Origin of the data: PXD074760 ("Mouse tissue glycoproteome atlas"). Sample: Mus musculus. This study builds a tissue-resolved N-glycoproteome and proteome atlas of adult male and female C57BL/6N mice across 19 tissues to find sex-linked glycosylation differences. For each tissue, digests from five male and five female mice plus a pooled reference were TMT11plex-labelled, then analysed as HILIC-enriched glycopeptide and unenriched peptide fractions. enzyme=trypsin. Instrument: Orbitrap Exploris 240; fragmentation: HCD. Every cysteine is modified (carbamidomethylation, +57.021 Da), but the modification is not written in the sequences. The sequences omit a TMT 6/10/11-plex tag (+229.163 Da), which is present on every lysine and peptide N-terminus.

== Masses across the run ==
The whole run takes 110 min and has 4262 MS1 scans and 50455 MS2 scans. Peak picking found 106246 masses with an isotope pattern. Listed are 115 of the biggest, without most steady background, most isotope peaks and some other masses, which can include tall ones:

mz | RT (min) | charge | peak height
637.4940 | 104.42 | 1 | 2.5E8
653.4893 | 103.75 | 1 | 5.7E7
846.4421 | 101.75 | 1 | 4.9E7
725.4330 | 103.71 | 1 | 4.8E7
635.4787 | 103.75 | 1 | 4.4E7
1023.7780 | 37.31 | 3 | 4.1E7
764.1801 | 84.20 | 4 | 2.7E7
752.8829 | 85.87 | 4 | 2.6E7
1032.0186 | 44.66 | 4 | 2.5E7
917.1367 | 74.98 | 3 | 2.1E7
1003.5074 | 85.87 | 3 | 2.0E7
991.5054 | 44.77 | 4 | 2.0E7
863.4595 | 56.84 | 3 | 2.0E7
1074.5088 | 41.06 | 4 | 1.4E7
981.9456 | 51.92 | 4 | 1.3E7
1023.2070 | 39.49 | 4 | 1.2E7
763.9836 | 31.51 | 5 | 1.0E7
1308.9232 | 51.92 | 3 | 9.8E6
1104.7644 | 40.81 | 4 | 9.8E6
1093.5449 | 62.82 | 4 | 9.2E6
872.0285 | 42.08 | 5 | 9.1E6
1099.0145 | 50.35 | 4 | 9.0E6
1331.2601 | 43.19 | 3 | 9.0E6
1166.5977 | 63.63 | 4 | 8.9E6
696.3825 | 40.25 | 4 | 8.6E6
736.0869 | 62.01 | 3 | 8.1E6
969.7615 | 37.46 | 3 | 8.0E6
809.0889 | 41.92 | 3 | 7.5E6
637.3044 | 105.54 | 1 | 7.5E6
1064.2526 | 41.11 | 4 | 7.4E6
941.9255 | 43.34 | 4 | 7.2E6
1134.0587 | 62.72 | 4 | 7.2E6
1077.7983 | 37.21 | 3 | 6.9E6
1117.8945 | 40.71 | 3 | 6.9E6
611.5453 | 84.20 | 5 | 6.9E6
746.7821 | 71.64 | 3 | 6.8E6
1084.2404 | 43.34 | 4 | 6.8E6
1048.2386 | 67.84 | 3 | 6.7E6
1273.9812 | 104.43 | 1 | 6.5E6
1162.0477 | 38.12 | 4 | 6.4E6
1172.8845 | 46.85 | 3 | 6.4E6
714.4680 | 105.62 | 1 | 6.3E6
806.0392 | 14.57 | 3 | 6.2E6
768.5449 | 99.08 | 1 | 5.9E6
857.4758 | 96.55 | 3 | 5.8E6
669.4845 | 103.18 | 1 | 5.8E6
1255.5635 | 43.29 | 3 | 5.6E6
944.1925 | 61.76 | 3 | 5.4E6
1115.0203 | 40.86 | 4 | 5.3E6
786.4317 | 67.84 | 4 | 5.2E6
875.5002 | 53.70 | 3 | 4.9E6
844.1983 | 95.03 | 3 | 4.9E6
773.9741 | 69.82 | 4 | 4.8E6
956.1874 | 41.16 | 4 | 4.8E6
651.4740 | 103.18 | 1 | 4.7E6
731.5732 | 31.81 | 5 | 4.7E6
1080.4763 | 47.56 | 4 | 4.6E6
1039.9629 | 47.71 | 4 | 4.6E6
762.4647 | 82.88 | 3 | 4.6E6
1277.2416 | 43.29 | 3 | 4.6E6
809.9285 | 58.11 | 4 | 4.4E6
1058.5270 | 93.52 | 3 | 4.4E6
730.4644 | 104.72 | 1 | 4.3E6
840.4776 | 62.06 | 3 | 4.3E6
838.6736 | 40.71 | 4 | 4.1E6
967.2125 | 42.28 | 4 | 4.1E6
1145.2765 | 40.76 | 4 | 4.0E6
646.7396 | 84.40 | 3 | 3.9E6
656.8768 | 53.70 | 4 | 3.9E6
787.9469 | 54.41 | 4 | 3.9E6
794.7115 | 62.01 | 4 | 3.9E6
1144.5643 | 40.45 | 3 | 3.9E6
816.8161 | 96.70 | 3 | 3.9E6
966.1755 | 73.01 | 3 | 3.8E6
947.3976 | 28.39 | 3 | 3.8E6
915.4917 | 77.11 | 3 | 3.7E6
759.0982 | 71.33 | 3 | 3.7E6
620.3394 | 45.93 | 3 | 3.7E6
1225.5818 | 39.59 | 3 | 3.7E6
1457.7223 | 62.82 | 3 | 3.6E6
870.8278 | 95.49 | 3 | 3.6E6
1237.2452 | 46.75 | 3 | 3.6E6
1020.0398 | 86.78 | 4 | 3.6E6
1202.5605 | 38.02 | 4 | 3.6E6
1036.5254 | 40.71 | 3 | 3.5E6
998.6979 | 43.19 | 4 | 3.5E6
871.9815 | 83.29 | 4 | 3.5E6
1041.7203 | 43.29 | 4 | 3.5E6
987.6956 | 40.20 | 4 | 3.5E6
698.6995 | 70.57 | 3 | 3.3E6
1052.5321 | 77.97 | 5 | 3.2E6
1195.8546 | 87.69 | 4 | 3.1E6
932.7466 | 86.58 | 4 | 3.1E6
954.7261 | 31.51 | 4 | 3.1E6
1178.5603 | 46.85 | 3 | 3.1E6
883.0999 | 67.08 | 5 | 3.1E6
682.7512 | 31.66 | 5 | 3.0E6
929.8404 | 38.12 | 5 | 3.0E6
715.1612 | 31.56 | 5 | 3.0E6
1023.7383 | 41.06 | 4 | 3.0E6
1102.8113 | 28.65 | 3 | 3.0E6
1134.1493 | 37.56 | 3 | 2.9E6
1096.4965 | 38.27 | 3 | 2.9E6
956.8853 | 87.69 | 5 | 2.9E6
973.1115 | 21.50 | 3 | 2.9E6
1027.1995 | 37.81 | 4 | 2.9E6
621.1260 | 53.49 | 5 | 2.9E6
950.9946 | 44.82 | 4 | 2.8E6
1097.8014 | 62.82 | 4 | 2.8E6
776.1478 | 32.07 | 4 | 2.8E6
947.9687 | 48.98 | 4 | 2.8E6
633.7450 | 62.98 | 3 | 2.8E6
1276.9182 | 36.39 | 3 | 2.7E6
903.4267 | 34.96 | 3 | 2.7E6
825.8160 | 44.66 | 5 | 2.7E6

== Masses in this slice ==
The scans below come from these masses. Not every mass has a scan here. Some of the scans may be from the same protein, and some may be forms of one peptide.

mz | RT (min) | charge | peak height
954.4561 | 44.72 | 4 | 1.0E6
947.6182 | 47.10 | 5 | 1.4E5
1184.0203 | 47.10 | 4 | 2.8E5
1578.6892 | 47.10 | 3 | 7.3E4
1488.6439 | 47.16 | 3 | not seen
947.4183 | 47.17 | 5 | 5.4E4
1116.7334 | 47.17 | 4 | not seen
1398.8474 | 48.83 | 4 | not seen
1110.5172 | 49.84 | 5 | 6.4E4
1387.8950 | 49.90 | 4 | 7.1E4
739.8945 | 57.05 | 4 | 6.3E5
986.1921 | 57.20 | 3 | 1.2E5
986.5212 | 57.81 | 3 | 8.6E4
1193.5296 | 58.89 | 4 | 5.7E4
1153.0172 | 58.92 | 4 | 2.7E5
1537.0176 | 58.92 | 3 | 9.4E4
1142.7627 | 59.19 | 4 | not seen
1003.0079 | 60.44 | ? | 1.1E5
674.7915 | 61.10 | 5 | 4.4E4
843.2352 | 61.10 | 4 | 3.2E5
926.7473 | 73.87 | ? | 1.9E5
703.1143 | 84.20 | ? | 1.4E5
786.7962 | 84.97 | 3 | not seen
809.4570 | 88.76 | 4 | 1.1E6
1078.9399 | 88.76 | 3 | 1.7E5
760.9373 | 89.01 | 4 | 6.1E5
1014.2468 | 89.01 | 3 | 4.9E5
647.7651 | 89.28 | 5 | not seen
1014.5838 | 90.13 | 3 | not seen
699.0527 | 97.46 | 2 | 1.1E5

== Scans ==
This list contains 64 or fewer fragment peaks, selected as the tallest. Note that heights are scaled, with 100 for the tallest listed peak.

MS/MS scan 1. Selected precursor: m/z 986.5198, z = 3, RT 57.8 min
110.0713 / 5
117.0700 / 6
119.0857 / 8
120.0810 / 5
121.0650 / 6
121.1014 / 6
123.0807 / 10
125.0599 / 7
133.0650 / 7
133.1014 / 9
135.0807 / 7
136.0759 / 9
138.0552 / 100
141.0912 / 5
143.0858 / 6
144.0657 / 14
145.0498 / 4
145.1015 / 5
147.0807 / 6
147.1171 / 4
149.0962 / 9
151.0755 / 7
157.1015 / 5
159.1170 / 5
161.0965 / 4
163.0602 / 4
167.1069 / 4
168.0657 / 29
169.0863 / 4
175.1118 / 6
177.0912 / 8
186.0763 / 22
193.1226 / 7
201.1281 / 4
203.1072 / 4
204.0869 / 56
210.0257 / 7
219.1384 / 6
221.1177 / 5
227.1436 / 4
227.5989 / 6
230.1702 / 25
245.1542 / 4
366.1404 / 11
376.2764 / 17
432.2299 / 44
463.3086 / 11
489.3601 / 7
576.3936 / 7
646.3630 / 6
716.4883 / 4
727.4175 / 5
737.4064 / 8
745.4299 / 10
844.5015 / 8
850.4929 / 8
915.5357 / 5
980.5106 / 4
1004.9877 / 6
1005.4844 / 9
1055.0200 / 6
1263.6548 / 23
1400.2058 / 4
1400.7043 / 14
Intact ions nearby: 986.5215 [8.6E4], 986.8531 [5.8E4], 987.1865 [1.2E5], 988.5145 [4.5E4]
Labelled peaks:
376.2764 y_1
463.3086 y_2
576.3936 y_3
1263.6548 y_20++
432.2299 b_2
727.4175 b_5
1005.4844 b_16++
1055.0200 b_17++
980.5106 precursor-H2O+++
136.0759 Y immonium
230.1702 intact tag
Best candidate: SDPVVSYRETVSEESN[Deamidated]VLCLSK
Posterior probability: 0.50

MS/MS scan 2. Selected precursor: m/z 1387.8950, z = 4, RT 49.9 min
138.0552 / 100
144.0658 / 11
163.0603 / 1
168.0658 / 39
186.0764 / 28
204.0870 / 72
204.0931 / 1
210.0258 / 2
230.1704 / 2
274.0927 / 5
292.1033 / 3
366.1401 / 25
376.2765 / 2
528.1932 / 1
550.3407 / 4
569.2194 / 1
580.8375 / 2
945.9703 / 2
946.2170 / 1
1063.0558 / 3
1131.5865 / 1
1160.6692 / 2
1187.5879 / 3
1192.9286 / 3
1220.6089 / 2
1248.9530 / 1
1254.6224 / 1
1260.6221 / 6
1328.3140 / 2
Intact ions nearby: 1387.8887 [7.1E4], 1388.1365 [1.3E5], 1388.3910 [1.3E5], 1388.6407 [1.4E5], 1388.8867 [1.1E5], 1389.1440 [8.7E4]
Labelled peaks:
376.2765 y_1
550.3407 y_3
1160.6692 b_7
580.8375 b_7++
1063.0558 b_15++
1131.5865 b_16++
138.0552 ox HexNAc fragment
144.0658 ox HexNAc fragment
168.0658 ox HexNAc-2H2O
186.0764 ox HexNAc-H2O
204.0870 ox HexNAc
366.1401 ox HexHexNAc
528.1932 ox Hex2HexNAc
1192.9286 Y0+++
1260.6221 Y1+++
1328.3140 Y2+++
230.1704 intact tag
Best candidate: TSGNVKDYVSINLCDHYGCVGNDSSK, glycosylated (about 1972 Da of glycan, composition uncertain)
Posterior probability: 0.90

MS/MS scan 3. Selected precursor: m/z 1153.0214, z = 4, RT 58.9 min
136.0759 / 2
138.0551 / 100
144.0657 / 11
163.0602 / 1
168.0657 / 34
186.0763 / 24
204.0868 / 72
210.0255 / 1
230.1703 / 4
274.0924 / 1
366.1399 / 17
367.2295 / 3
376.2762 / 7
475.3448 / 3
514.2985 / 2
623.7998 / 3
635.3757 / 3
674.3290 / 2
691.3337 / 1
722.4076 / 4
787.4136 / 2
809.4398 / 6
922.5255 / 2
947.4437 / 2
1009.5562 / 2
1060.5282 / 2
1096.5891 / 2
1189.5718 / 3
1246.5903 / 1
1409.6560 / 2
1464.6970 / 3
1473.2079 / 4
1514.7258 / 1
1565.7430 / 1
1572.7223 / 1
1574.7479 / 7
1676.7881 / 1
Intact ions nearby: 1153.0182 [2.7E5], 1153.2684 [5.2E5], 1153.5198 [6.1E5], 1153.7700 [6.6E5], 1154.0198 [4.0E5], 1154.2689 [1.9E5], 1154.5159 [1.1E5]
Labelled peaks:
376.2762 y_1
475.3448 y_2
635.3757 y_3
722.4076 y_4
809.4398 y_5
922.5255 y_6
1009.5562 y_7
1096.5891 y_8
367.2295 b_1
514.2985 b_2
674.3290 b_3
787.4136 b_4
947.4437 b_5
1060.5282 b_6
1189.5718 b_7
1246.5903 b_8
623.7998 b_8++
1409.6560 b_9
1572.7223 b_10
138.0551 ox HexNAc fragment
144.0657 ox HexNAc fragment
168.0657 ox HexNAc-2H2O
186.0763 ox HexNAc-H2O
204.0868 ox HexNAc
366.1399 ox HexHexNAc
1473.2079 Y0++
1574.7479 Y1++
136.0759 Y immonium
230.1703 intact tag
Best candidate: HFCLCLEGYYYNSSLSSCVK plus an N-glycan near 1664 Da; its composition is open
Posterior probability: 0.90

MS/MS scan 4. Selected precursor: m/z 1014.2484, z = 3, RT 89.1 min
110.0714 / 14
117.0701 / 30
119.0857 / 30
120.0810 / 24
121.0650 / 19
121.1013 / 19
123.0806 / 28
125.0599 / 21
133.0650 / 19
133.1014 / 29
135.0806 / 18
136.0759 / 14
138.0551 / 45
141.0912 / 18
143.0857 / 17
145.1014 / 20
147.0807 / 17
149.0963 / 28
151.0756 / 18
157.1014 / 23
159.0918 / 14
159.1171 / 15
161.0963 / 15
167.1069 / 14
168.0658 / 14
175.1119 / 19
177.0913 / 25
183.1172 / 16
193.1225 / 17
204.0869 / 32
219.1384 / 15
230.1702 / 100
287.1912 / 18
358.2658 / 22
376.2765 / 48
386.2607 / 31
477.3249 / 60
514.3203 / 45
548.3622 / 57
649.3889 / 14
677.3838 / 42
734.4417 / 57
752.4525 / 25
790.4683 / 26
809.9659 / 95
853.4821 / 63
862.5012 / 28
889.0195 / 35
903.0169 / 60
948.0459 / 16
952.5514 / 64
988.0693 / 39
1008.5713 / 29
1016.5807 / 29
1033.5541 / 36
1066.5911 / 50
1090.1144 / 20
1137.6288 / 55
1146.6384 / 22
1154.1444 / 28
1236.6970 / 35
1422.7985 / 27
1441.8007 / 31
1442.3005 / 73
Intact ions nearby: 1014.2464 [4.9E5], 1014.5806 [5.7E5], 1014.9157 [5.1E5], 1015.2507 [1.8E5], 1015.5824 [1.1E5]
Labelled peaks:
376.2765 y_1
477.3249 y_2
548.3622 y_3
734.4417 y_4
862.5012 y_5
1066.5911 y_7
1137.6288 y_8
1236.6970 y_9
1422.7985 y_11
948.0459 y_13++
287.1912 b_1
386.2607 b_2
514.3203 b_3
677.3838 b_4
790.4683 b_5
1033.5541 b_7
1146.6384 b_8
752.4525 b_9++
809.9659 b_10++
853.4821 b_11++
903.0169 b_12++
952.5514 b_13++
988.0693 b_14++
1016.5807 b_15++
1090.1144 b_16++
1154.1444 b_17++
358.2658 a_2
649.3889 a_4
1008.5713 precursor-NH3+++
120.0810 F immonium
136.0759 Y immonium
159.0918 W immonium
230.1702 intact tag
Best candidate: GVQYLNEIKDSVVAGFQWATK
Posterior probability: 0.99

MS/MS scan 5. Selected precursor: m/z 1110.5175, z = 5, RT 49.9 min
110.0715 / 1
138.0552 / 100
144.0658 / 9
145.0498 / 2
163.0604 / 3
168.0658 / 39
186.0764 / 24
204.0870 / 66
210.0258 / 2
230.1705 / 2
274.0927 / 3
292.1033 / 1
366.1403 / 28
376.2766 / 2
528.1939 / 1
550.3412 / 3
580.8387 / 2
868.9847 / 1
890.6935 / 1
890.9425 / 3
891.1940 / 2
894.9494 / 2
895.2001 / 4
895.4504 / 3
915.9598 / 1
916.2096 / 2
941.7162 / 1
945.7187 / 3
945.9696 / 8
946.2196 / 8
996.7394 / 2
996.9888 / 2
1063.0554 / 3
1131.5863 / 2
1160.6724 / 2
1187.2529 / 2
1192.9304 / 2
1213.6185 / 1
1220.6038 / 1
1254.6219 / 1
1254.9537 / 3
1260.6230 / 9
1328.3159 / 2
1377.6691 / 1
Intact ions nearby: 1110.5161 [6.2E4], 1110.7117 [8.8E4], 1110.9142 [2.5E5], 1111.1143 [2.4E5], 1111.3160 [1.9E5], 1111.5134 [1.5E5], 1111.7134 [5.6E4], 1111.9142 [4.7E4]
Labelled peaks:
376.2766 y_1
550.3412 y_3
1160.6724 b_7
580.8387 b_7++
868.9847 b_12++
1063.0554 b_15++
1131.5863 b_16++
138.0552 ox HexNAc fragment
144.0658 ox HexNAc fragment
168.0658 ox HexNAc-2H2O
186.0764 ox HexNAc-H2O
204.0870 ox HexNAc
366.1403 ox HexHexNAc
528.1939 ox Hex2HexNAc
894.9494 Y0++++
945.7187 Y1++++
1192.9304 Y0+++
1260.6230 Y1+++
1328.3159 Y2+++
110.0715 H immonium
230.1705 intact tag
895.2001 Y0++++ iso1
895.4504 Y0++++ iso2
945.9696 Y1++++ iso1
946.2196 Y1++++ iso2
Best candidate: TSGNVKDYVSINLCDHYGCVGNDSSK plus an N-glycan near 1972 Da; its composition is open
Posterior probability: 0.90

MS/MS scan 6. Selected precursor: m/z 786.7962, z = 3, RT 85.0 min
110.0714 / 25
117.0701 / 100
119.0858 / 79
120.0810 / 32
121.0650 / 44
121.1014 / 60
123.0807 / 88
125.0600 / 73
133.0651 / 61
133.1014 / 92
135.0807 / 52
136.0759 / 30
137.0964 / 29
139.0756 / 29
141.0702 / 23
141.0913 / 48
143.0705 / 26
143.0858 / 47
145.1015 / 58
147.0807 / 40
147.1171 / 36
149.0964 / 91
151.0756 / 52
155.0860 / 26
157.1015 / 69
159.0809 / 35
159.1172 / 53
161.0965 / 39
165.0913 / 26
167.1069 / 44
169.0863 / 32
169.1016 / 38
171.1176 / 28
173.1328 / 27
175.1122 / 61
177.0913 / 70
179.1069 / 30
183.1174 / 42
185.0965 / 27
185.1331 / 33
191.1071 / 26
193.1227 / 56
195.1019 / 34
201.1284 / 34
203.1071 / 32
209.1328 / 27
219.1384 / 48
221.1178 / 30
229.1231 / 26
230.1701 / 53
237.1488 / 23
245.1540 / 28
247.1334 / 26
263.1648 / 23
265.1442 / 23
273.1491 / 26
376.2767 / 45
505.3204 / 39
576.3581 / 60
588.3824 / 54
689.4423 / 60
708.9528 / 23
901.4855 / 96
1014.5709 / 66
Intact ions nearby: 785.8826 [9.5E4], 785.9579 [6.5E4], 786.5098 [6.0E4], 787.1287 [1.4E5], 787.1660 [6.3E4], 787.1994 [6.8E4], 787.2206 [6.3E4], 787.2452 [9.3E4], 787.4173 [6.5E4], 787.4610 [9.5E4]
Labelled peaks:
376.2767 y_1
505.3204 y_2
576.3581 y_3
689.4423 y_4
901.4855 b_6
1014.5709 b_7
230.1701 intact tag
Best candidate: LELSDNIISGGLEVLAEK
Posterior probability: 0.90

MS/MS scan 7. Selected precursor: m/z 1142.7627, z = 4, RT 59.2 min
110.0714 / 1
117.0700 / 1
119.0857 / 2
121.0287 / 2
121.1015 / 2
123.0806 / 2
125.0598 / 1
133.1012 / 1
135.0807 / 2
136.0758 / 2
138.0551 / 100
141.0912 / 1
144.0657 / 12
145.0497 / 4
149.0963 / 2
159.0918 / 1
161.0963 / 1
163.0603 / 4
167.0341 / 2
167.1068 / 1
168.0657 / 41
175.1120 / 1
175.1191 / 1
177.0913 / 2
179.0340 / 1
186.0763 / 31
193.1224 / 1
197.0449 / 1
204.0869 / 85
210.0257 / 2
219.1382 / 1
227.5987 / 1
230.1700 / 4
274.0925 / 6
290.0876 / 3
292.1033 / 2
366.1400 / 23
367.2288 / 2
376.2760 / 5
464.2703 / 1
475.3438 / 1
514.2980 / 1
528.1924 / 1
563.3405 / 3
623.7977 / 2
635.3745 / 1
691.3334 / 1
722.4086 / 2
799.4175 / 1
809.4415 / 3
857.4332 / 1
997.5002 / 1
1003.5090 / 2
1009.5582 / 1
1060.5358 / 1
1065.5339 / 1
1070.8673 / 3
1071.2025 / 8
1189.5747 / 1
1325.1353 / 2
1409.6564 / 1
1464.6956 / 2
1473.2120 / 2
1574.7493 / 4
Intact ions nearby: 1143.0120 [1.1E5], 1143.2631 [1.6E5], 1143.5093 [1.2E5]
Labelled peaks:
376.2760 y_1
475.3438 y_2
635.3745 y_3
722.4086 y_4
809.4415 y_5
1009.5582 y_7
367.2288 b_1
514.2980 b_2
1060.5358 b_6
1189.5747 b_7
623.7977 b_8++
1409.6564 b_9
138.0551 ox HexNAc fragment
144.0657 ox HexNAc fragment
168.0657 ox HexNAc-2H2O
186.0763 ox HexNAc-H2O
204.0869 ox HexNAc
366.1400 ox HexHexNAc
528.1924 ox Hex2HexNAc
1473.2120 Y0++
1574.7493 Y1++
110.0714 H immonium
136.0758 Y immonium
230.1700 intact tag
Best candidate: HFCLCLEGYYYNSSLSSCVK with an N-glycan of about 1623 Da, composition not settled
Posterior probability: 0.90

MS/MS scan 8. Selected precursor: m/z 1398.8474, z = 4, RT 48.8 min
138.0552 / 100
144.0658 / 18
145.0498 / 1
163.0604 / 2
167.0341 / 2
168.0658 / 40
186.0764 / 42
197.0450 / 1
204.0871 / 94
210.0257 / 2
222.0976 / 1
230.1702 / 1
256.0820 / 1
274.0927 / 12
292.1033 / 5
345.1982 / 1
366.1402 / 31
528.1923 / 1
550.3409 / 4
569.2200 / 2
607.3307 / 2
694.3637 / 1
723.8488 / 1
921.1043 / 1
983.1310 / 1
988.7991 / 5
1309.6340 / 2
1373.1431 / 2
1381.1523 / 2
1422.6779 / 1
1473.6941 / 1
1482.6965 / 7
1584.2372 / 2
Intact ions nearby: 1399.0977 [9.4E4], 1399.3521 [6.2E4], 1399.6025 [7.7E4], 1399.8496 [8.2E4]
Labelled peaks:
550.3409 y_3
345.1982 b_1
607.3307 b_3
694.3637 b_4
1309.6340 b_9
723.8488 b_10++
138.0552 ox HexNAc fragment
144.0658 ox HexNAc fragment
168.0658 ox HexNAc-2H2O
186.0764 ox HexNAc-H2O
204.0871 ox HexNAc
274.0927 ox NeuAc-H2O
292.1033 ox NeuAc
366.1402 ox HexHexNAc
528.1923 ox Hex2HexNAc
921.1043 Y0+++
988.7991 Y1+++
1381.1523 Y0++
1482.6965 Y1++
1584.2372 Y2++
230.1702 intact tag
Best candidate: DYVSINLCDHYGCVGNDSSK carrying about 2831 Da of N-glycan of unsettled composition
Posterior probability: 0.90

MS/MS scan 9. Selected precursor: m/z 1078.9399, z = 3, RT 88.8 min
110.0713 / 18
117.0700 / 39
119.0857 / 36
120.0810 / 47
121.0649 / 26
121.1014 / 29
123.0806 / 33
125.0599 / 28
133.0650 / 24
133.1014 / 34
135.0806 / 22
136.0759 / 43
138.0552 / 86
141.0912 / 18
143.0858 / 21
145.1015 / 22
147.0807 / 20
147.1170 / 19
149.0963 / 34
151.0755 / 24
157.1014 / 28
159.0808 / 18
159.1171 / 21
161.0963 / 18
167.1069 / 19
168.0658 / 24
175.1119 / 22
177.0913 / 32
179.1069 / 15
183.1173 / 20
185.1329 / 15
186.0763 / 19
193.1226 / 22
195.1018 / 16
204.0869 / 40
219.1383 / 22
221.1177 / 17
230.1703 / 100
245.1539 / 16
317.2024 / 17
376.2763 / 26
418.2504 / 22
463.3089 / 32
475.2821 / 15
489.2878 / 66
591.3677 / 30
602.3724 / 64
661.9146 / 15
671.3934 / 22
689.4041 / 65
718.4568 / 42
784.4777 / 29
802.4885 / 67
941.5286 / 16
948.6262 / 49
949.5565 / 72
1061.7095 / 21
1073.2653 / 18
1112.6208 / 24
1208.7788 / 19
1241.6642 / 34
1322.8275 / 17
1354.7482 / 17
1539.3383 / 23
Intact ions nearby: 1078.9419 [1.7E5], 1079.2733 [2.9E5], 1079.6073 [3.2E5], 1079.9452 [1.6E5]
Labelled peaks:
376.2763 y_1
463.3089 y_2
591.3677 y_3
948.6262 y_4
1061.7095 y_5
1208.7788 y_6
1322.8275 y_7
661.9146 y_7++
718.4568 y_8++
317.2024 b_1
418.2504 b_2
489.2878 b_3
602.3724 b_4
689.4041 b_5
802.4885 b_6
949.5565 b_7
1112.6208 b_8
1241.6642 b_9
1354.7482 b_10
671.3934 b_5-H2O
784.4777 b_6-H2O
1073.2653 precursor-NH3+++
120.0810 F immonium
136.0759 Y immonium
230.1703 intact tag
Best candidate: STAISLFYELSENDLNFIKQSK
Posterior probability: 0.99

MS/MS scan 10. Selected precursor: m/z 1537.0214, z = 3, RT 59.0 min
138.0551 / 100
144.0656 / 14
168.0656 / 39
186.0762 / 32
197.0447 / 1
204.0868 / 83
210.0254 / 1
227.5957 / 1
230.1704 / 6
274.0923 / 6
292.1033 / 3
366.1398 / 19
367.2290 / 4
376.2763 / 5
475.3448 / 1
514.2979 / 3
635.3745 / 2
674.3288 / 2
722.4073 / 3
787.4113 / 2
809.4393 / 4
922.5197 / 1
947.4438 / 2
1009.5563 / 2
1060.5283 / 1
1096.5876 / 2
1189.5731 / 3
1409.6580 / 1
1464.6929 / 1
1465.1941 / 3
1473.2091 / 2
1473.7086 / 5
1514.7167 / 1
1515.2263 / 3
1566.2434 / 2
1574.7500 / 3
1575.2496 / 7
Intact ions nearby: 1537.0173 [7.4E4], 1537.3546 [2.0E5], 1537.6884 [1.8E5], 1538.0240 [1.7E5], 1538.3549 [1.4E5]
Labelled peaks:
376.2763 y_1
475.3448 y_2
635.3745 y_3
722.4073 y_4
809.4393 y_5
922.5197 y_6
1009.5563 y_7
1096.5876 y_8
367.2290 b_1
514.2979 b_2
674.3288 b_3
787.4113 b_4
947.4438 b_5
1060.5283 b_6
1189.5731 b_7
1409.6580 b_9
138.0551 ox HexNAc fragment
144.0656 ox HexNAc fragment
168.0656 ox HexNAc-2H2O
186.0762 ox HexNAc-H2O
204.0868 ox HexNAc
366.1398 ox HexHexNAc
1473.2091 Y0++
1574.7500 Y1++
230.1704 intact tag
1473.7086 Y0++ iso1
1575.2496 Y1++ iso1
Best candidate: HFCLCLEGYYYNSSLSSCVK, glycosylated (about 1664 Da of glycan, composition uncertain)
Posterior probability: 0.90

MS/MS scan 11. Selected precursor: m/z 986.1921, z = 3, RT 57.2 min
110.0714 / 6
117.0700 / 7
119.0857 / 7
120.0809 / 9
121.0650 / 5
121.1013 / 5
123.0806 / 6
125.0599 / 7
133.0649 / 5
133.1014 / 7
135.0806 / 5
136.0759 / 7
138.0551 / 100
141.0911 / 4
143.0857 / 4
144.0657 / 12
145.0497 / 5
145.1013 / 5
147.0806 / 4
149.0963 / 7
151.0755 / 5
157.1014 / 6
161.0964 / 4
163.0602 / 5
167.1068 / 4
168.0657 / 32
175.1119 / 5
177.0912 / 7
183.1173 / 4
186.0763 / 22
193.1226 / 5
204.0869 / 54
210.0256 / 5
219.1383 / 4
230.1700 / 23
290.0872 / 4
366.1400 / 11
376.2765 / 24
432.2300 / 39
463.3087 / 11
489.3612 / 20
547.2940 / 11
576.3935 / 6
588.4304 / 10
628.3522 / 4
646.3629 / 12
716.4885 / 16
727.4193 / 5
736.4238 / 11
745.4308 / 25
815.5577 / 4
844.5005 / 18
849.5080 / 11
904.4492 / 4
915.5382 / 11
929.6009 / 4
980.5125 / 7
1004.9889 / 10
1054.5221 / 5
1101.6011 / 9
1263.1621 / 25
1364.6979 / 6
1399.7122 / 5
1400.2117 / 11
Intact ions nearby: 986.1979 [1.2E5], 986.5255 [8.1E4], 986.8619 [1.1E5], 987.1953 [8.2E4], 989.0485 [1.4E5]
Labelled peaks:
376.2765 y_1
463.3087 y_2
576.3935 y_3
736.4238 y_4
849.5080 y_5
1263.1621 y_20++
432.2300 b_2
628.3522 b_4
727.4193 b_5
904.4492 b_14++
1004.9889 b_16++
1054.5221 b_17++
980.5125 precursor-NH3+++
136.0759 Y immonium
230.1700 intact tag
Best candidate: SDPVVSYRETVSEESNVLCLSK
Posterior probability: 0.90

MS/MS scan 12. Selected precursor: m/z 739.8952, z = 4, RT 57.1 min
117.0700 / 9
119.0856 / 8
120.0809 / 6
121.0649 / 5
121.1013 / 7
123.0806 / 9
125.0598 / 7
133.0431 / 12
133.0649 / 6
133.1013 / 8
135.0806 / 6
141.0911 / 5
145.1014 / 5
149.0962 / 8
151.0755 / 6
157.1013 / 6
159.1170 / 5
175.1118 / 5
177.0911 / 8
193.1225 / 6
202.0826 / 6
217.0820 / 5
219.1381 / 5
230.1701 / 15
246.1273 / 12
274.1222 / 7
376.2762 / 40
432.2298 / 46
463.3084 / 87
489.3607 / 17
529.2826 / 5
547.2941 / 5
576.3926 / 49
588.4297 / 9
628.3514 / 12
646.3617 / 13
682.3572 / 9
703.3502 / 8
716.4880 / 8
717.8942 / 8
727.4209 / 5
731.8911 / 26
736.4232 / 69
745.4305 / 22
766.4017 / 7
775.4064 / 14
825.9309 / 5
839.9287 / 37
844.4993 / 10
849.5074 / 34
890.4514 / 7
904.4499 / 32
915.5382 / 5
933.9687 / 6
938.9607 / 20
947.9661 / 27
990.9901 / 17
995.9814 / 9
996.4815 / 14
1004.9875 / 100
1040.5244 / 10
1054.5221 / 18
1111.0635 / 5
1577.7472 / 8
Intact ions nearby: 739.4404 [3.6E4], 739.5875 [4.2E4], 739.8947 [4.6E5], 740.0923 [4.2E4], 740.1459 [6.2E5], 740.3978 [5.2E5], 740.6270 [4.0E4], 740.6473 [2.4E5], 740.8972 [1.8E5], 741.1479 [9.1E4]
The same neutral mass as scan 11, in a different charge state and at about the same time. Recurring here: that scan's b_14++, b_16++, b_17++, y_1, y_2, y_3, y_4 and y_5.
Labelled peaks:
376.2762 y_1
463.3084 y_2
576.3926 y_3
736.4232 y_4
849.5074 y_5
432.2298 b_2
529.2826 b_3
628.3514 b_4
727.4209 b_5
682.3572 b_10++
731.8911 b_11++
775.4064 b_12++
839.9287 b_13++
904.4499 b_14++
947.9661 b_15++
1004.9875 b_16++
1054.5221 b_17++
1111.0635 b_18++
766.4017 b_12-H2O++
938.9607 b_15-H2O++
995.9814 b_16-H2O++
996.4815 b_16-NH3++
202.0826 int(SN)
217.0820 int(SE)
246.1273 int(LC-CO)
274.1222 int(LC)
133.0431 C(cam) immonium
230.1701 intact tag
Best candidate: SDPVVSYRETVSEESNVLCLSK
Posterior probability: 0.99

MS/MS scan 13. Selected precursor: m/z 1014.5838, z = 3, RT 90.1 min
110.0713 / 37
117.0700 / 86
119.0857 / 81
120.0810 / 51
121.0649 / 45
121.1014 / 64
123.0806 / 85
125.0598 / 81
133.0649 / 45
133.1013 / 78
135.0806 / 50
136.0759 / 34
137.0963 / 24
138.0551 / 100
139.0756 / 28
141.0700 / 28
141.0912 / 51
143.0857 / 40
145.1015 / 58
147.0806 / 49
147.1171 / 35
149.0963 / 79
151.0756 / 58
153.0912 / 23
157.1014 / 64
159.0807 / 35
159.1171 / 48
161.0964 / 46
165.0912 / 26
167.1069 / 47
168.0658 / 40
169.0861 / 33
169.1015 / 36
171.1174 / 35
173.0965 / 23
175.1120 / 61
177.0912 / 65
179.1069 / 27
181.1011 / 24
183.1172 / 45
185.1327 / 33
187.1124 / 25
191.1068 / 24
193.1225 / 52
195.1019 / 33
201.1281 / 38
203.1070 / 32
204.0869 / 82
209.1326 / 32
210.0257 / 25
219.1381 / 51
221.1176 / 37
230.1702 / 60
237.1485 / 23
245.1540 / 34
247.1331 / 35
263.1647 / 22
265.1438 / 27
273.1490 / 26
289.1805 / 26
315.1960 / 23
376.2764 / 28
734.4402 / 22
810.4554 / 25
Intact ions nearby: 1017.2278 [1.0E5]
Labelled peaks:
376.2764 y_1
734.4402 y_4
120.0810 F immonium
136.0759 Y immonium
230.1702 intact tag
Best candidate: GVQYLNEIKDSVVAGFQWATK as its M+1 isotope
Posterior probability: 0.15
Other contenders: QRQLLSHIGSTRPLVTELDPDAPIR [0.10]; GVQYLN[Deamidated]EIKDSVVAGFQWATK [0.05]

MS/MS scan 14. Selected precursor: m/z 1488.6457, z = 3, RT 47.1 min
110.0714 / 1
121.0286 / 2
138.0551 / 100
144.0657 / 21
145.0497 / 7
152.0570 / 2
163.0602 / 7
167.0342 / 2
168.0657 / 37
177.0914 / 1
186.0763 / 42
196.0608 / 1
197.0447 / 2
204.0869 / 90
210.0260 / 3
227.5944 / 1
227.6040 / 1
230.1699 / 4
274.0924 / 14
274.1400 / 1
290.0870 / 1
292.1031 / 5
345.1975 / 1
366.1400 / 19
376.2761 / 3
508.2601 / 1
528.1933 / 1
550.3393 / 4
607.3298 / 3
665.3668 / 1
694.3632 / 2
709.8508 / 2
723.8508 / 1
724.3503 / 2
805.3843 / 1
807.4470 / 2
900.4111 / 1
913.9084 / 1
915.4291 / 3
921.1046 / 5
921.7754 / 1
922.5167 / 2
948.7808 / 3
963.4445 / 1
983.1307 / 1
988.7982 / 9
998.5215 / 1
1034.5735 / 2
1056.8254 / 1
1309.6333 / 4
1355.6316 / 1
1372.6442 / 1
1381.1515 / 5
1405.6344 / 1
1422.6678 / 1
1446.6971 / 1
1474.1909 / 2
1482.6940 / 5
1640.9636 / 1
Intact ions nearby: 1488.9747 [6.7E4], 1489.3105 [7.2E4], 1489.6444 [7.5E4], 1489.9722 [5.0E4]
Labelled peaks:
376.2761 y_1
550.3393 y_3
665.3668 y_4
345.1975 b_1
508.2601 b_2
607.3298 b_3
694.3632 b_4
807.4470 b_5
1034.5735 b_7
1309.6333 b_9
1446.6971 b_10
723.8508 b_10++
805.3843 b_11++
913.9084 b_13++
963.4445 b_14++
138.0551 ox HexNAc fragment
144.0657 ox HexNAc fragment
168.0657 ox HexNAc-2H2O
186.0763 ox HexNAc-H2O
204.0869 ox HexNAc
366.1400 ox HexHexNAc
528.1933 ox Hex2HexNAc
921.1046 Y0+++
988.7982 Y1+++
1381.1515 Y0++
1482.6940 Y1++
110.0714 H immonium
230.1699 intact tag
724.3503 b_10++ iso1
Best candidate: DYVSINLCDHYGCVGNDSSK, glycosylated (about 1703 Da of glycan, composition uncertain)
Posterior probability: 0.90

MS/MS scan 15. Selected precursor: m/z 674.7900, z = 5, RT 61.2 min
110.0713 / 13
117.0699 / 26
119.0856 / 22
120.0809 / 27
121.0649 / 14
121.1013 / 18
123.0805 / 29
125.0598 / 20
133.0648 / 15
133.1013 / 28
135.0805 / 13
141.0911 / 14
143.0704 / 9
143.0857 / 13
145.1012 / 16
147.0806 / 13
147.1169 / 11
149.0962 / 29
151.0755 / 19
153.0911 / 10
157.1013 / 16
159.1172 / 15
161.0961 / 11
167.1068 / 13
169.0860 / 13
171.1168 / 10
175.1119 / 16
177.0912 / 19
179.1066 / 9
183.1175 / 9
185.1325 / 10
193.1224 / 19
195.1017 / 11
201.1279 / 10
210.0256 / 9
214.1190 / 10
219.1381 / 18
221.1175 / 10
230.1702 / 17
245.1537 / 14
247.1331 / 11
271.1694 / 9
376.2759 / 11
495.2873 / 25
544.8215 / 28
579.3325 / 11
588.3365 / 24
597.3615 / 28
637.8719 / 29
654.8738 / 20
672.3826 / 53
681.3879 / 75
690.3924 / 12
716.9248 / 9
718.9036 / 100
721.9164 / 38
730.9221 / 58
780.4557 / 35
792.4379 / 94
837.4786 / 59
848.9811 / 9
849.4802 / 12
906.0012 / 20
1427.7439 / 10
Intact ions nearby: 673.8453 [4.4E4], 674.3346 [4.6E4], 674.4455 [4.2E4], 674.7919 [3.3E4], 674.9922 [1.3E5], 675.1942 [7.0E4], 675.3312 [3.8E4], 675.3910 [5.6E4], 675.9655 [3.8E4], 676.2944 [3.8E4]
Labelled peaks:
376.2759 y_1
597.3615 y_6++
654.8738 y_7++
690.3924 y_8++
718.9036 y_9++
792.4379 y_10++
848.9811 y_11++
906.0012 y_12++
495.2873 b_5++
544.8215 b_6++
588.3365 b_7++
637.8719 b_8++
681.3879 b_9++
730.9221 b_10++
780.4557 b_11++
837.4786 b_12++
579.3325 b_7-H2O++
672.3826 b_9-H2O++
721.9164 b_10-H2O++
214.1190 int(VN)
120.0809 F immonium
230.1702 intact tag
849.4802 y_11++ iso1
Best candidate: DATKDVSVSVVNIFGADTKETEK
Posterior probability: 0.99

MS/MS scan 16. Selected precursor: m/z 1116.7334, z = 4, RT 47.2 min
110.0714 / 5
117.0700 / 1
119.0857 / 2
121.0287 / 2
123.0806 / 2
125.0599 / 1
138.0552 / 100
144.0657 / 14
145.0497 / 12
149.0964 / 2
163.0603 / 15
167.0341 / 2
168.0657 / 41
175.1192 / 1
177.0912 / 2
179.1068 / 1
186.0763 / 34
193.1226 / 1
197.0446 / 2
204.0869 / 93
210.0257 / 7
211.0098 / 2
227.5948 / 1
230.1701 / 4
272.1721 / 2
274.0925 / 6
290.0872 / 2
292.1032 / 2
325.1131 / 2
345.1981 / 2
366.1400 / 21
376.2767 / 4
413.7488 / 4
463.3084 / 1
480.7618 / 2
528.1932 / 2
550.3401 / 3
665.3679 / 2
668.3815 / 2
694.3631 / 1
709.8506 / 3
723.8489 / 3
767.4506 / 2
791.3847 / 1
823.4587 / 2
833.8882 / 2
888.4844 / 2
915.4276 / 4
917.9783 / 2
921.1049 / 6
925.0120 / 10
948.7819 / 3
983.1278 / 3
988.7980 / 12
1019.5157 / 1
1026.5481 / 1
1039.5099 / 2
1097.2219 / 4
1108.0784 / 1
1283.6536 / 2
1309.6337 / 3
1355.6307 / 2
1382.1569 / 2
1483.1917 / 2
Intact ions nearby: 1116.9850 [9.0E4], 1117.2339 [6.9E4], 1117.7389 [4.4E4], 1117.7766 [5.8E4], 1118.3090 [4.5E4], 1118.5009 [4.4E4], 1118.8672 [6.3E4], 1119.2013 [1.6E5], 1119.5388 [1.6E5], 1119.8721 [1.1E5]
Labelled peaks:
376.2767 y_1
463.3084 y_2
550.3401 y_3
665.3679 y_4
345.1981 b_1
694.3631 b_4
1309.6337 b_9
723.8489 b_10++
833.8882 b_12++
138.0552 ox HexNAc fragment
144.0657 ox HexNAc fragment
168.0657 ox HexNAc-2H2O
186.0763 ox HexNAc-H2O
204.0869 ox HexNAc
366.1400 ox HexHexNAc
528.1932 ox Hex2HexNAc
921.1049 Y0+++
988.7980 Y1+++
110.0714 H immonium
230.1701 intact tag
Best candidate: DYVSINLCDHYGCVGNDSSK with an N-glycan of about 1703 Da, composition not settled
Posterior probability: 0.90

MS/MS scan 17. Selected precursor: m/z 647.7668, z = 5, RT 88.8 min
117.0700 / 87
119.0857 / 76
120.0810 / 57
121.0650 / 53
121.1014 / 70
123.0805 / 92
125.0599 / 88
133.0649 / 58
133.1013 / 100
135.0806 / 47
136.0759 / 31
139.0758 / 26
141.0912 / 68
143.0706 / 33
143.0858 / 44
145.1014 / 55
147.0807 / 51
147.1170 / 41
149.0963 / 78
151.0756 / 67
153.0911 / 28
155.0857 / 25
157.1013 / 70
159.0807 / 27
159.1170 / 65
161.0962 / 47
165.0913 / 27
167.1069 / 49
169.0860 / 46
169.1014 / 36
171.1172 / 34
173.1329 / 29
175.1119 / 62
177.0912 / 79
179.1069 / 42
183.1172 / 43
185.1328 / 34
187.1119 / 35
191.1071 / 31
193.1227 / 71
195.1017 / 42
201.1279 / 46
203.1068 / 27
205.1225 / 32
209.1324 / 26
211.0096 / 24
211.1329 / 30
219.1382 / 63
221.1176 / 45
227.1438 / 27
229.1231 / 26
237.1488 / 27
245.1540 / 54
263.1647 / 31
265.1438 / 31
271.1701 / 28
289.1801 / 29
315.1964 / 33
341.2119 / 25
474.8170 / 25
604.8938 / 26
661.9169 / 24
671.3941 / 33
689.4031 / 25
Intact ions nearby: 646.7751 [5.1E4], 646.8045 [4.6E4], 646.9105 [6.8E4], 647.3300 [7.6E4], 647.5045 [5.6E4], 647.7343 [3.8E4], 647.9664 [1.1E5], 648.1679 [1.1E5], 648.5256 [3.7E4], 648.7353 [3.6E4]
Labelled peaks:
474.8170 y_4++
604.8938 y_6++
661.9169 y_7++
689.4031 b_5
671.3941 b_5-H2O
120.0810 F immonium
136.0759 Y immonium
Best candidate: STAISLFYELSENDLNFIKQSK
Posterior probability: 0.60

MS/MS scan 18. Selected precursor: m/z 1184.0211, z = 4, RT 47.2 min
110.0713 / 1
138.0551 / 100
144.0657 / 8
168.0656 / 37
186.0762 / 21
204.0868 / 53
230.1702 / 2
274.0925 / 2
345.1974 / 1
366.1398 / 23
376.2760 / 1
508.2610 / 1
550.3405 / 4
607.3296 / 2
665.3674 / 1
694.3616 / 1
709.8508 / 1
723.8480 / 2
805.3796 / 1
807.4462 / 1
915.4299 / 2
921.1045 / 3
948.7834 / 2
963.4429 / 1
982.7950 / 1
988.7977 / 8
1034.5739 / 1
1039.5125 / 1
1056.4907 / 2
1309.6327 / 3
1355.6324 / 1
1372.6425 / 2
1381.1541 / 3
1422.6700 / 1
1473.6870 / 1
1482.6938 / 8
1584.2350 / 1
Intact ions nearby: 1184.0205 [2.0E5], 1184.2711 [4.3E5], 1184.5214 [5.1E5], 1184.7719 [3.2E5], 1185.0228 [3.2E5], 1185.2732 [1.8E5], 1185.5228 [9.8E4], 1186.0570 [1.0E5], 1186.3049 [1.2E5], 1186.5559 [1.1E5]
Labelled peaks:
376.2760 y_1
550.3405 y_3
665.3674 y_4
345.1974 b_1
508.2610 b_2
607.3296 b_3
694.3616 b_4
807.4462 b_5
1034.5739 b_7
1309.6327 b_9
723.8480 b_10++
805.3796 b_11++
963.4429 b_14++
138.0551 ox HexNAc fragment
144.0657 ox HexNAc fragment
168.0656 ox HexNAc-2H2O
186.0762 ox HexNAc-H2O
204.0868 ox HexNAc
366.1398 ox HexHexNAc
921.1045 Y0+++
988.7977 Y1+++
1056.4907 Y2+++
1381.1541 Y0++
1482.6938 Y1++
1584.2350 Y2++
110.0713 H immonium
230.1702 intact tag
Best candidate: DYVSINLCDHYGCVGNDSSK with an N-glycan of about 1972 Da, composition not settled
Posterior probability: 0.90

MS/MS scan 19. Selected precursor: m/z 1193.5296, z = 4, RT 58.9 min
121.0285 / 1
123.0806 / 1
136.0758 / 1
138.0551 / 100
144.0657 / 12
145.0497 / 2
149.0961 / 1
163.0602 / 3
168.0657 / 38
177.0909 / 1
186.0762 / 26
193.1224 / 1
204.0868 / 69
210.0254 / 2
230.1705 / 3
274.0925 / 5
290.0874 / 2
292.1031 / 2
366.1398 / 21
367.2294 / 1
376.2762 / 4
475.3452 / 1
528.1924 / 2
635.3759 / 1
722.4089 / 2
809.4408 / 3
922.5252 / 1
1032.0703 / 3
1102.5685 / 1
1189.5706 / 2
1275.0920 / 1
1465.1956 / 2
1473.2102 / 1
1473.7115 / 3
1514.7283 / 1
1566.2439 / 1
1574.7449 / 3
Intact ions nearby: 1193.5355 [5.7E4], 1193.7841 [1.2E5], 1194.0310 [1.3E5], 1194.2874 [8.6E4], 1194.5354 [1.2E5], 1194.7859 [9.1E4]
Labelled peaks:
376.2762 y_1
475.3452 y_2
635.3759 y_3
722.4089 y_4
809.4408 y_5
922.5252 y_6
367.2294 b_1
1189.5706 b_7
138.0551 ox HexNAc fragment
144.0657 ox HexNAc fragment
168.0657 ox HexNAc-2H2O
186.0762 ox HexNAc-H2O
204.0868 ox HexNAc
366.1398 ox HexHexNAc
528.1924 ox Hex2HexNAc
1473.2102 Y0++
1574.7449 Y1++
136.0758 Y immonium
230.1705 intact tag
1473.7115 Y0++ iso1
Best candidate: HFCLCLEGYYYNSSLSSCVK, glycosylated (about 1826 Da of glycan, composition uncertain)
Posterior probability: 0.90

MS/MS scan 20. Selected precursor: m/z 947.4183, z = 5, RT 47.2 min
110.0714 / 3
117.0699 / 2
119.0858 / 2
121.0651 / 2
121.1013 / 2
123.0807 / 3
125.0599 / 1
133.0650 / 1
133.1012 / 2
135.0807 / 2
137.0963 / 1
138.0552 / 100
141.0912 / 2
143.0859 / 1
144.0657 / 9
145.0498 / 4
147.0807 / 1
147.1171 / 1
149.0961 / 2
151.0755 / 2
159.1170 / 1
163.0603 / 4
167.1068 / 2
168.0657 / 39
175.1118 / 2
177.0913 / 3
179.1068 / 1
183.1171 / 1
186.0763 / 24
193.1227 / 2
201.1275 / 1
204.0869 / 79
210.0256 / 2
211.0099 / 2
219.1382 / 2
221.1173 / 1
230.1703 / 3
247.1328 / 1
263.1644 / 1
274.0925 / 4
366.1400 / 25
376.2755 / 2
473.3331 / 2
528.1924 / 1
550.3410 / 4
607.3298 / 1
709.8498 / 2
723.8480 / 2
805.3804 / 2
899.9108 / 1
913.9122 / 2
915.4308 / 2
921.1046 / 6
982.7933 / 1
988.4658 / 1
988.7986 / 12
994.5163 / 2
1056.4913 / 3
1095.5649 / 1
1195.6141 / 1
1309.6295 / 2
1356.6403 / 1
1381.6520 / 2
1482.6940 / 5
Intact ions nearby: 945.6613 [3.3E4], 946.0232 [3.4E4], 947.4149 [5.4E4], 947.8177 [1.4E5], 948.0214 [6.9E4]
Labelled peaks:
376.2755 y_1
550.3410 y_3
607.3298 b_3
1309.6295 b_9
723.8480 b_10++
805.3804 b_11++
913.9122 b_13++
138.0552 ox HexNAc fragment
144.0657 ox HexNAc fragment
168.0657 ox HexNAc-2H2O
186.0763 ox HexNAc-H2O
204.0869 ox HexNAc
366.1400 ox HexHexNAc
528.1924 ox Hex2HexNAc
921.1046 Y0+++
988.7986 Y1+++
1056.4913 Y2+++
1482.6940 Y1++
110.0714 H immonium
230.1703 intact tag
Best candidate: DYVSINLCDHYGCVGNDSSK carrying about 1972 Da of N-glycan of unsettled composition
Posterior probability: 0.90

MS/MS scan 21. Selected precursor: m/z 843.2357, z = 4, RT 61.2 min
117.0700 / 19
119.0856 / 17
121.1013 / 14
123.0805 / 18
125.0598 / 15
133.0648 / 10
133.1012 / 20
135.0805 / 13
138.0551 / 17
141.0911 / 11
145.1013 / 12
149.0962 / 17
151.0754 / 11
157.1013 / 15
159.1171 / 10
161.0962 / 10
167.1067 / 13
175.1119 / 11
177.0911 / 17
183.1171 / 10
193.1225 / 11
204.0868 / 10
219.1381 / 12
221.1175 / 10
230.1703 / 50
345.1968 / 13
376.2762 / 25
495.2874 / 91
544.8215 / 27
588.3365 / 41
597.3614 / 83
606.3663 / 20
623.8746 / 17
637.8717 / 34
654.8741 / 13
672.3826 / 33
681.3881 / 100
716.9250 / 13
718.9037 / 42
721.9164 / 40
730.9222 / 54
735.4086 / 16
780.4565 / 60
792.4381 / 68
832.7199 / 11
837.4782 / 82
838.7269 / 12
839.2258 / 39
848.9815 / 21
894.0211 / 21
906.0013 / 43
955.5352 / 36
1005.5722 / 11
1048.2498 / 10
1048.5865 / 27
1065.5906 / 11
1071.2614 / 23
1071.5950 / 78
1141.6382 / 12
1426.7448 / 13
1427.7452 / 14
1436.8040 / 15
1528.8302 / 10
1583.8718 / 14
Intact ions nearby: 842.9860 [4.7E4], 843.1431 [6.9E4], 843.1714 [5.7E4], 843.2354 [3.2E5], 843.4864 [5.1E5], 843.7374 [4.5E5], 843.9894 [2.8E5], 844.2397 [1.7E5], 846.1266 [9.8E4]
The same neutral mass as scan 15, at another charge and at about the same time. Recurring here: scan 15's b_12++, y_1, y_6++, y_7++, y_9++, y_10++, y_11++ and y_12++.
Labelled peaks:
376.2762 y_1
606.3663 y_3
735.4086 y_4
597.3614 y_6++
654.8741 y_7++
1436.8040 y_9
718.9037 y_9++
1583.8718 y_10
792.4381 y_10++
848.9815 y_11++
906.0013 y_12++
955.5352 y_13++
1048.5865 y_15++
1141.6382 y_17++
345.1968 b_1
495.2874 b_5++
544.8215 b_6++
588.3365 b_7++
637.8717 b_8++
681.3881 b_9++
730.9222 b_10++
780.4565 b_11++
837.4782 b_12++
894.0211 b_13++
672.3826 b_9-H2O++
721.9164 b_10-H2O++
838.7269 precursor-H2O++++
230.1703 intact tag
Best candidate: DATKDVSVSVVNIFGADTKETEK
Posterior probability: 0.99

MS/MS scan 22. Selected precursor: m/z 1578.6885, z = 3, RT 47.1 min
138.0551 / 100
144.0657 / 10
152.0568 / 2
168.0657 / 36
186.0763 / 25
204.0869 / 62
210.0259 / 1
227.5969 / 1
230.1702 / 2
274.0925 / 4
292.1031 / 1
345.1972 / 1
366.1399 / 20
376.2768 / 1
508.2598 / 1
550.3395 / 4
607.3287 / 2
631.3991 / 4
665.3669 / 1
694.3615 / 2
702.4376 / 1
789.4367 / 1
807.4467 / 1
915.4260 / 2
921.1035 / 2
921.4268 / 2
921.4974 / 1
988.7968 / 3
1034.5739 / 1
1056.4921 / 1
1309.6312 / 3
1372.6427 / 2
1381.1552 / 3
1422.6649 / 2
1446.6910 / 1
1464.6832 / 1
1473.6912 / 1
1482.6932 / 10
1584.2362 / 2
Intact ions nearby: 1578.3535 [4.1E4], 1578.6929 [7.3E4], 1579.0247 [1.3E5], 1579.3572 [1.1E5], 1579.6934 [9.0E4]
Labelled peaks:
376.2768 y_1
550.3395 y_3
665.3669 y_4
345.1972 b_1
508.2598 b_2
607.3287 b_3
694.3615 b_4
807.4467 b_5
921.4974 b_6
1034.5739 b_7
1309.6312 b_9
1446.6910 b_10
789.4367 b_5-H2O
138.0551 ox HexNAc fragment
144.0657 ox HexNAc fragment
168.0657 ox HexNAc-2H2O
186.0763 ox HexNAc-H2O
204.0869 ox HexNAc
366.1399 ox HexHexNAc
921.1035 Y0+++
988.7968 Y1+++
1056.4921 Y2+++
1381.1552 Y0++
1482.6932 Y1++
1584.2362 Y2++
230.1702 intact tag
Best candidate: DYVSINLCDHYGCVGNDSSK, glycosylated (about 1972 Da of glycan, composition uncertain), taking the precursor as the M+1 isotope peak
Posterior probability: 0.90

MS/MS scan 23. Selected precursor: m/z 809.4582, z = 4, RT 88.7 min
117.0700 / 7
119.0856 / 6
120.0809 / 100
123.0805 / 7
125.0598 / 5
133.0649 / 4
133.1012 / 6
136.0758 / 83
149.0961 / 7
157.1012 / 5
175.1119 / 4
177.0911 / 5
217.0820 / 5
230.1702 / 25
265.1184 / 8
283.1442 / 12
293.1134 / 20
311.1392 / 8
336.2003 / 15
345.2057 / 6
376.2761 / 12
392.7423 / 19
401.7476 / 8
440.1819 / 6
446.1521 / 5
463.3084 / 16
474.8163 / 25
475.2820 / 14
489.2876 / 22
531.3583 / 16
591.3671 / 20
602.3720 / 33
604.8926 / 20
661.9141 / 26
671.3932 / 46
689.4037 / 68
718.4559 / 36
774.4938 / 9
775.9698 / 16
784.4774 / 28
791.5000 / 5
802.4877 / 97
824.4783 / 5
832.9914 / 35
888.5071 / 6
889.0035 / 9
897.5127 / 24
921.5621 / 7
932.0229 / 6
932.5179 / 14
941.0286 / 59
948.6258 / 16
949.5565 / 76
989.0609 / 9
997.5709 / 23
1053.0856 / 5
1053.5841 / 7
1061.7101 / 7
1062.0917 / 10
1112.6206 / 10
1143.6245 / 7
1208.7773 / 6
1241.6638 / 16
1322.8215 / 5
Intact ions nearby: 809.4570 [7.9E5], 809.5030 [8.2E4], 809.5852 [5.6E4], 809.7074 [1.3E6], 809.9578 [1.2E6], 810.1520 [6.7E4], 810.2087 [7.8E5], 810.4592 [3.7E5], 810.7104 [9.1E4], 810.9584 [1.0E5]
Same neutral mass as scan 9, at another charge and at about the same time. The peaks in common include scan 9's y_2, y_3, y_4, y_5, y_6, y_7, y_7++ and y_8++.
Labelled peaks:
376.2761 y_1
463.3084 y_2
591.3671 y_3
948.6258 y_4
474.8163 y_4++
1061.7101 y_5
531.3583 y_5++
1208.7773 y_6
604.8926 y_6++
1322.8215 y_7
661.9141 y_7++
718.4559 y_8++
775.9698 y_9++
832.9914 y_10++
897.5127 y_11++
941.0286 y_12++
997.5709 y_13++
1062.0917 y_14++
1143.6245 y_15++
489.2876 b_3
602.3720 b_4
689.4037 b_5
802.4877 b_6
949.5565 b_7
1112.6206 b_8
1241.6638 b_9
824.4783 y_10-NH3++
888.5071 y_11-H2O++
889.0035 y_11-NH3++
932.0229 y_12-H2O++
932.5179 y_12-NH3++
989.0609 y_13-NH3++
1053.0856 y_14-H2O++
1053.5841 y_14-NH3++
671.3932 b_5-H2O
784.4774 b_6-H2O
774.4938 a_6
921.5621 a_7
217.0820 int(SE)
265.1184 int(YE-CO)
283.1442 int(FY-CO)
293.1134 int(YE)
311.1392 int(FY)
440.1819 int(FYE)
446.1521 int(SEND)
120.0809 F immonium
136.0758 Y immonium
230.1702 intact tag
Best candidate: STAISLFYELSENDLNFIKQSK
Posterior probability: 0.99

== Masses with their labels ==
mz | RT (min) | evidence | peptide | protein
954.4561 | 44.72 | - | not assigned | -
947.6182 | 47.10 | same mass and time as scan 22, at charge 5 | DYVSINLCDHYGCVGNDSSK with an N-glycan of about 1972 Da, composition not settled, taking the precursor as the M+1 isotope peak | Muc13
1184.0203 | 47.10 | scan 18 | DYVSINLCDHYGCVGNDSSK, glycosylated (about 1972 Da of glycan, composition uncertain) | Muc13
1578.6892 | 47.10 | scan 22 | DYVSINLCDHYGCVGNDSSK plus an N-glycan near 1972 Da; its composition is open, taking the precursor as the M+1 isotope peak | Muc13
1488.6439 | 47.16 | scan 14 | DYVSINLCDHYGCVGNDSSK with an N-glycan of about 1703 Da, composition not settled | Muc13
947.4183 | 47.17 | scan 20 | DYVSINLCDHYGCVGNDSSK, glycosylated (about 1972 Da of glycan, composition uncertain) | Muc13
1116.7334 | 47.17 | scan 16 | DYVSINLCDHYGCVGNDSSK carrying about 1703 Da of N-glycan of unsettled composition | Muc13
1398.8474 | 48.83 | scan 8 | DYVSINLCDHYGCVGNDSSK plus an N-glycan near 2831 Da; its composition is open | Muc13
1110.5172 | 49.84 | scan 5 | TSGNVKDYVSINLCDHYGCVGNDSSK carrying about 1972 Da of N-glycan of unsettled composition | Muc13
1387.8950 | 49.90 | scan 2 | TSGNVKDYVSINLCDHYGCVGNDSSK carrying about 1972 Da of N-glycan of unsettled composition | Muc13
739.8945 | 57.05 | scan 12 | SDPVVSYRETVSEESNVLCLSK | Eef2
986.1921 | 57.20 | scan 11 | SDPVVSYRETVSEESNVLCLSK | Eef2
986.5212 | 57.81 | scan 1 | SDPVVSYRETVSEESN[Deamidated]VLCLSK (only a guess) | Eef2, if the peptide is right
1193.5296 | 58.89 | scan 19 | HFCLCLEGYYYNSSLSSCVK carrying about 1826 Da of N-glycan of unsettled composition | Muc13
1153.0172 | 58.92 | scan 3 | HFCLCLEGYYYNSSLSSCVK plus an N-glycan near 1664 Da; its composition is open | Muc13
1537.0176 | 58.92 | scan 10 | HFCLCLEGYYYNSSLSSCVK, glycosylated (about 1664 Da of glycan, composition uncertain) | Muc13
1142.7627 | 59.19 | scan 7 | HFCLCLEGYYYNSSLSSCVK carrying about 1623 Da of N-glycan of unsettled composition | Muc13
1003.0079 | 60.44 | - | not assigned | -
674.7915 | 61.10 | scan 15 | DATKDVSVSVVNIFGADTKETEK | Muc13
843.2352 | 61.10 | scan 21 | DATKDVSVSVVNIFGADTKETEK | Muc13
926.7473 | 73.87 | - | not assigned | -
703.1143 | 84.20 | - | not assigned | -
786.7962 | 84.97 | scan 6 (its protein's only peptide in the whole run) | LELSDNIISGGLEVLAEK | Anp32e (rests on one peptide)
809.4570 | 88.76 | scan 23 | STAISLFYELSENDLNFIKQSK | Eef2
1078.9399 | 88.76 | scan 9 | STAISLFYELSENDLNFIKQSK | Eef2
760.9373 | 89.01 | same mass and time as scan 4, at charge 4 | GVQYLNEIKDSVVAGFQWATK | Eef2
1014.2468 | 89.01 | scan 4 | GVQYLNEIKDSVVAGFQWATK | Eef2
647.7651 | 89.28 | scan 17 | STAISLFYELSENDLNFIKQSK (uncertain) | Eef2, if the peptide is right
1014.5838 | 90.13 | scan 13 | GVQYLNEIKDSVVAGFQWATK as its M+1 isotope (only a guess) | Eef2, if the peptide is right
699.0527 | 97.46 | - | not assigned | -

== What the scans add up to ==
- Scans 2, 3, 5, 7, 8, 10, 14, 15, 16, 18, 19, 20, 21 and 22: 4 peptides of Mucin-13 (Muc13, P19467). These scans cover residues 255-274, 342-364 and 376-401 of its 573 residues.
- Scans 4, 9, 11, 12 and 23: 3 peptides of Elongation factor 2 (Eef2, P58252). These scans cover residues 72-93, 573-594 and 668-688 of its 858 residues. Scans 1, 13 and 17 may belong here too.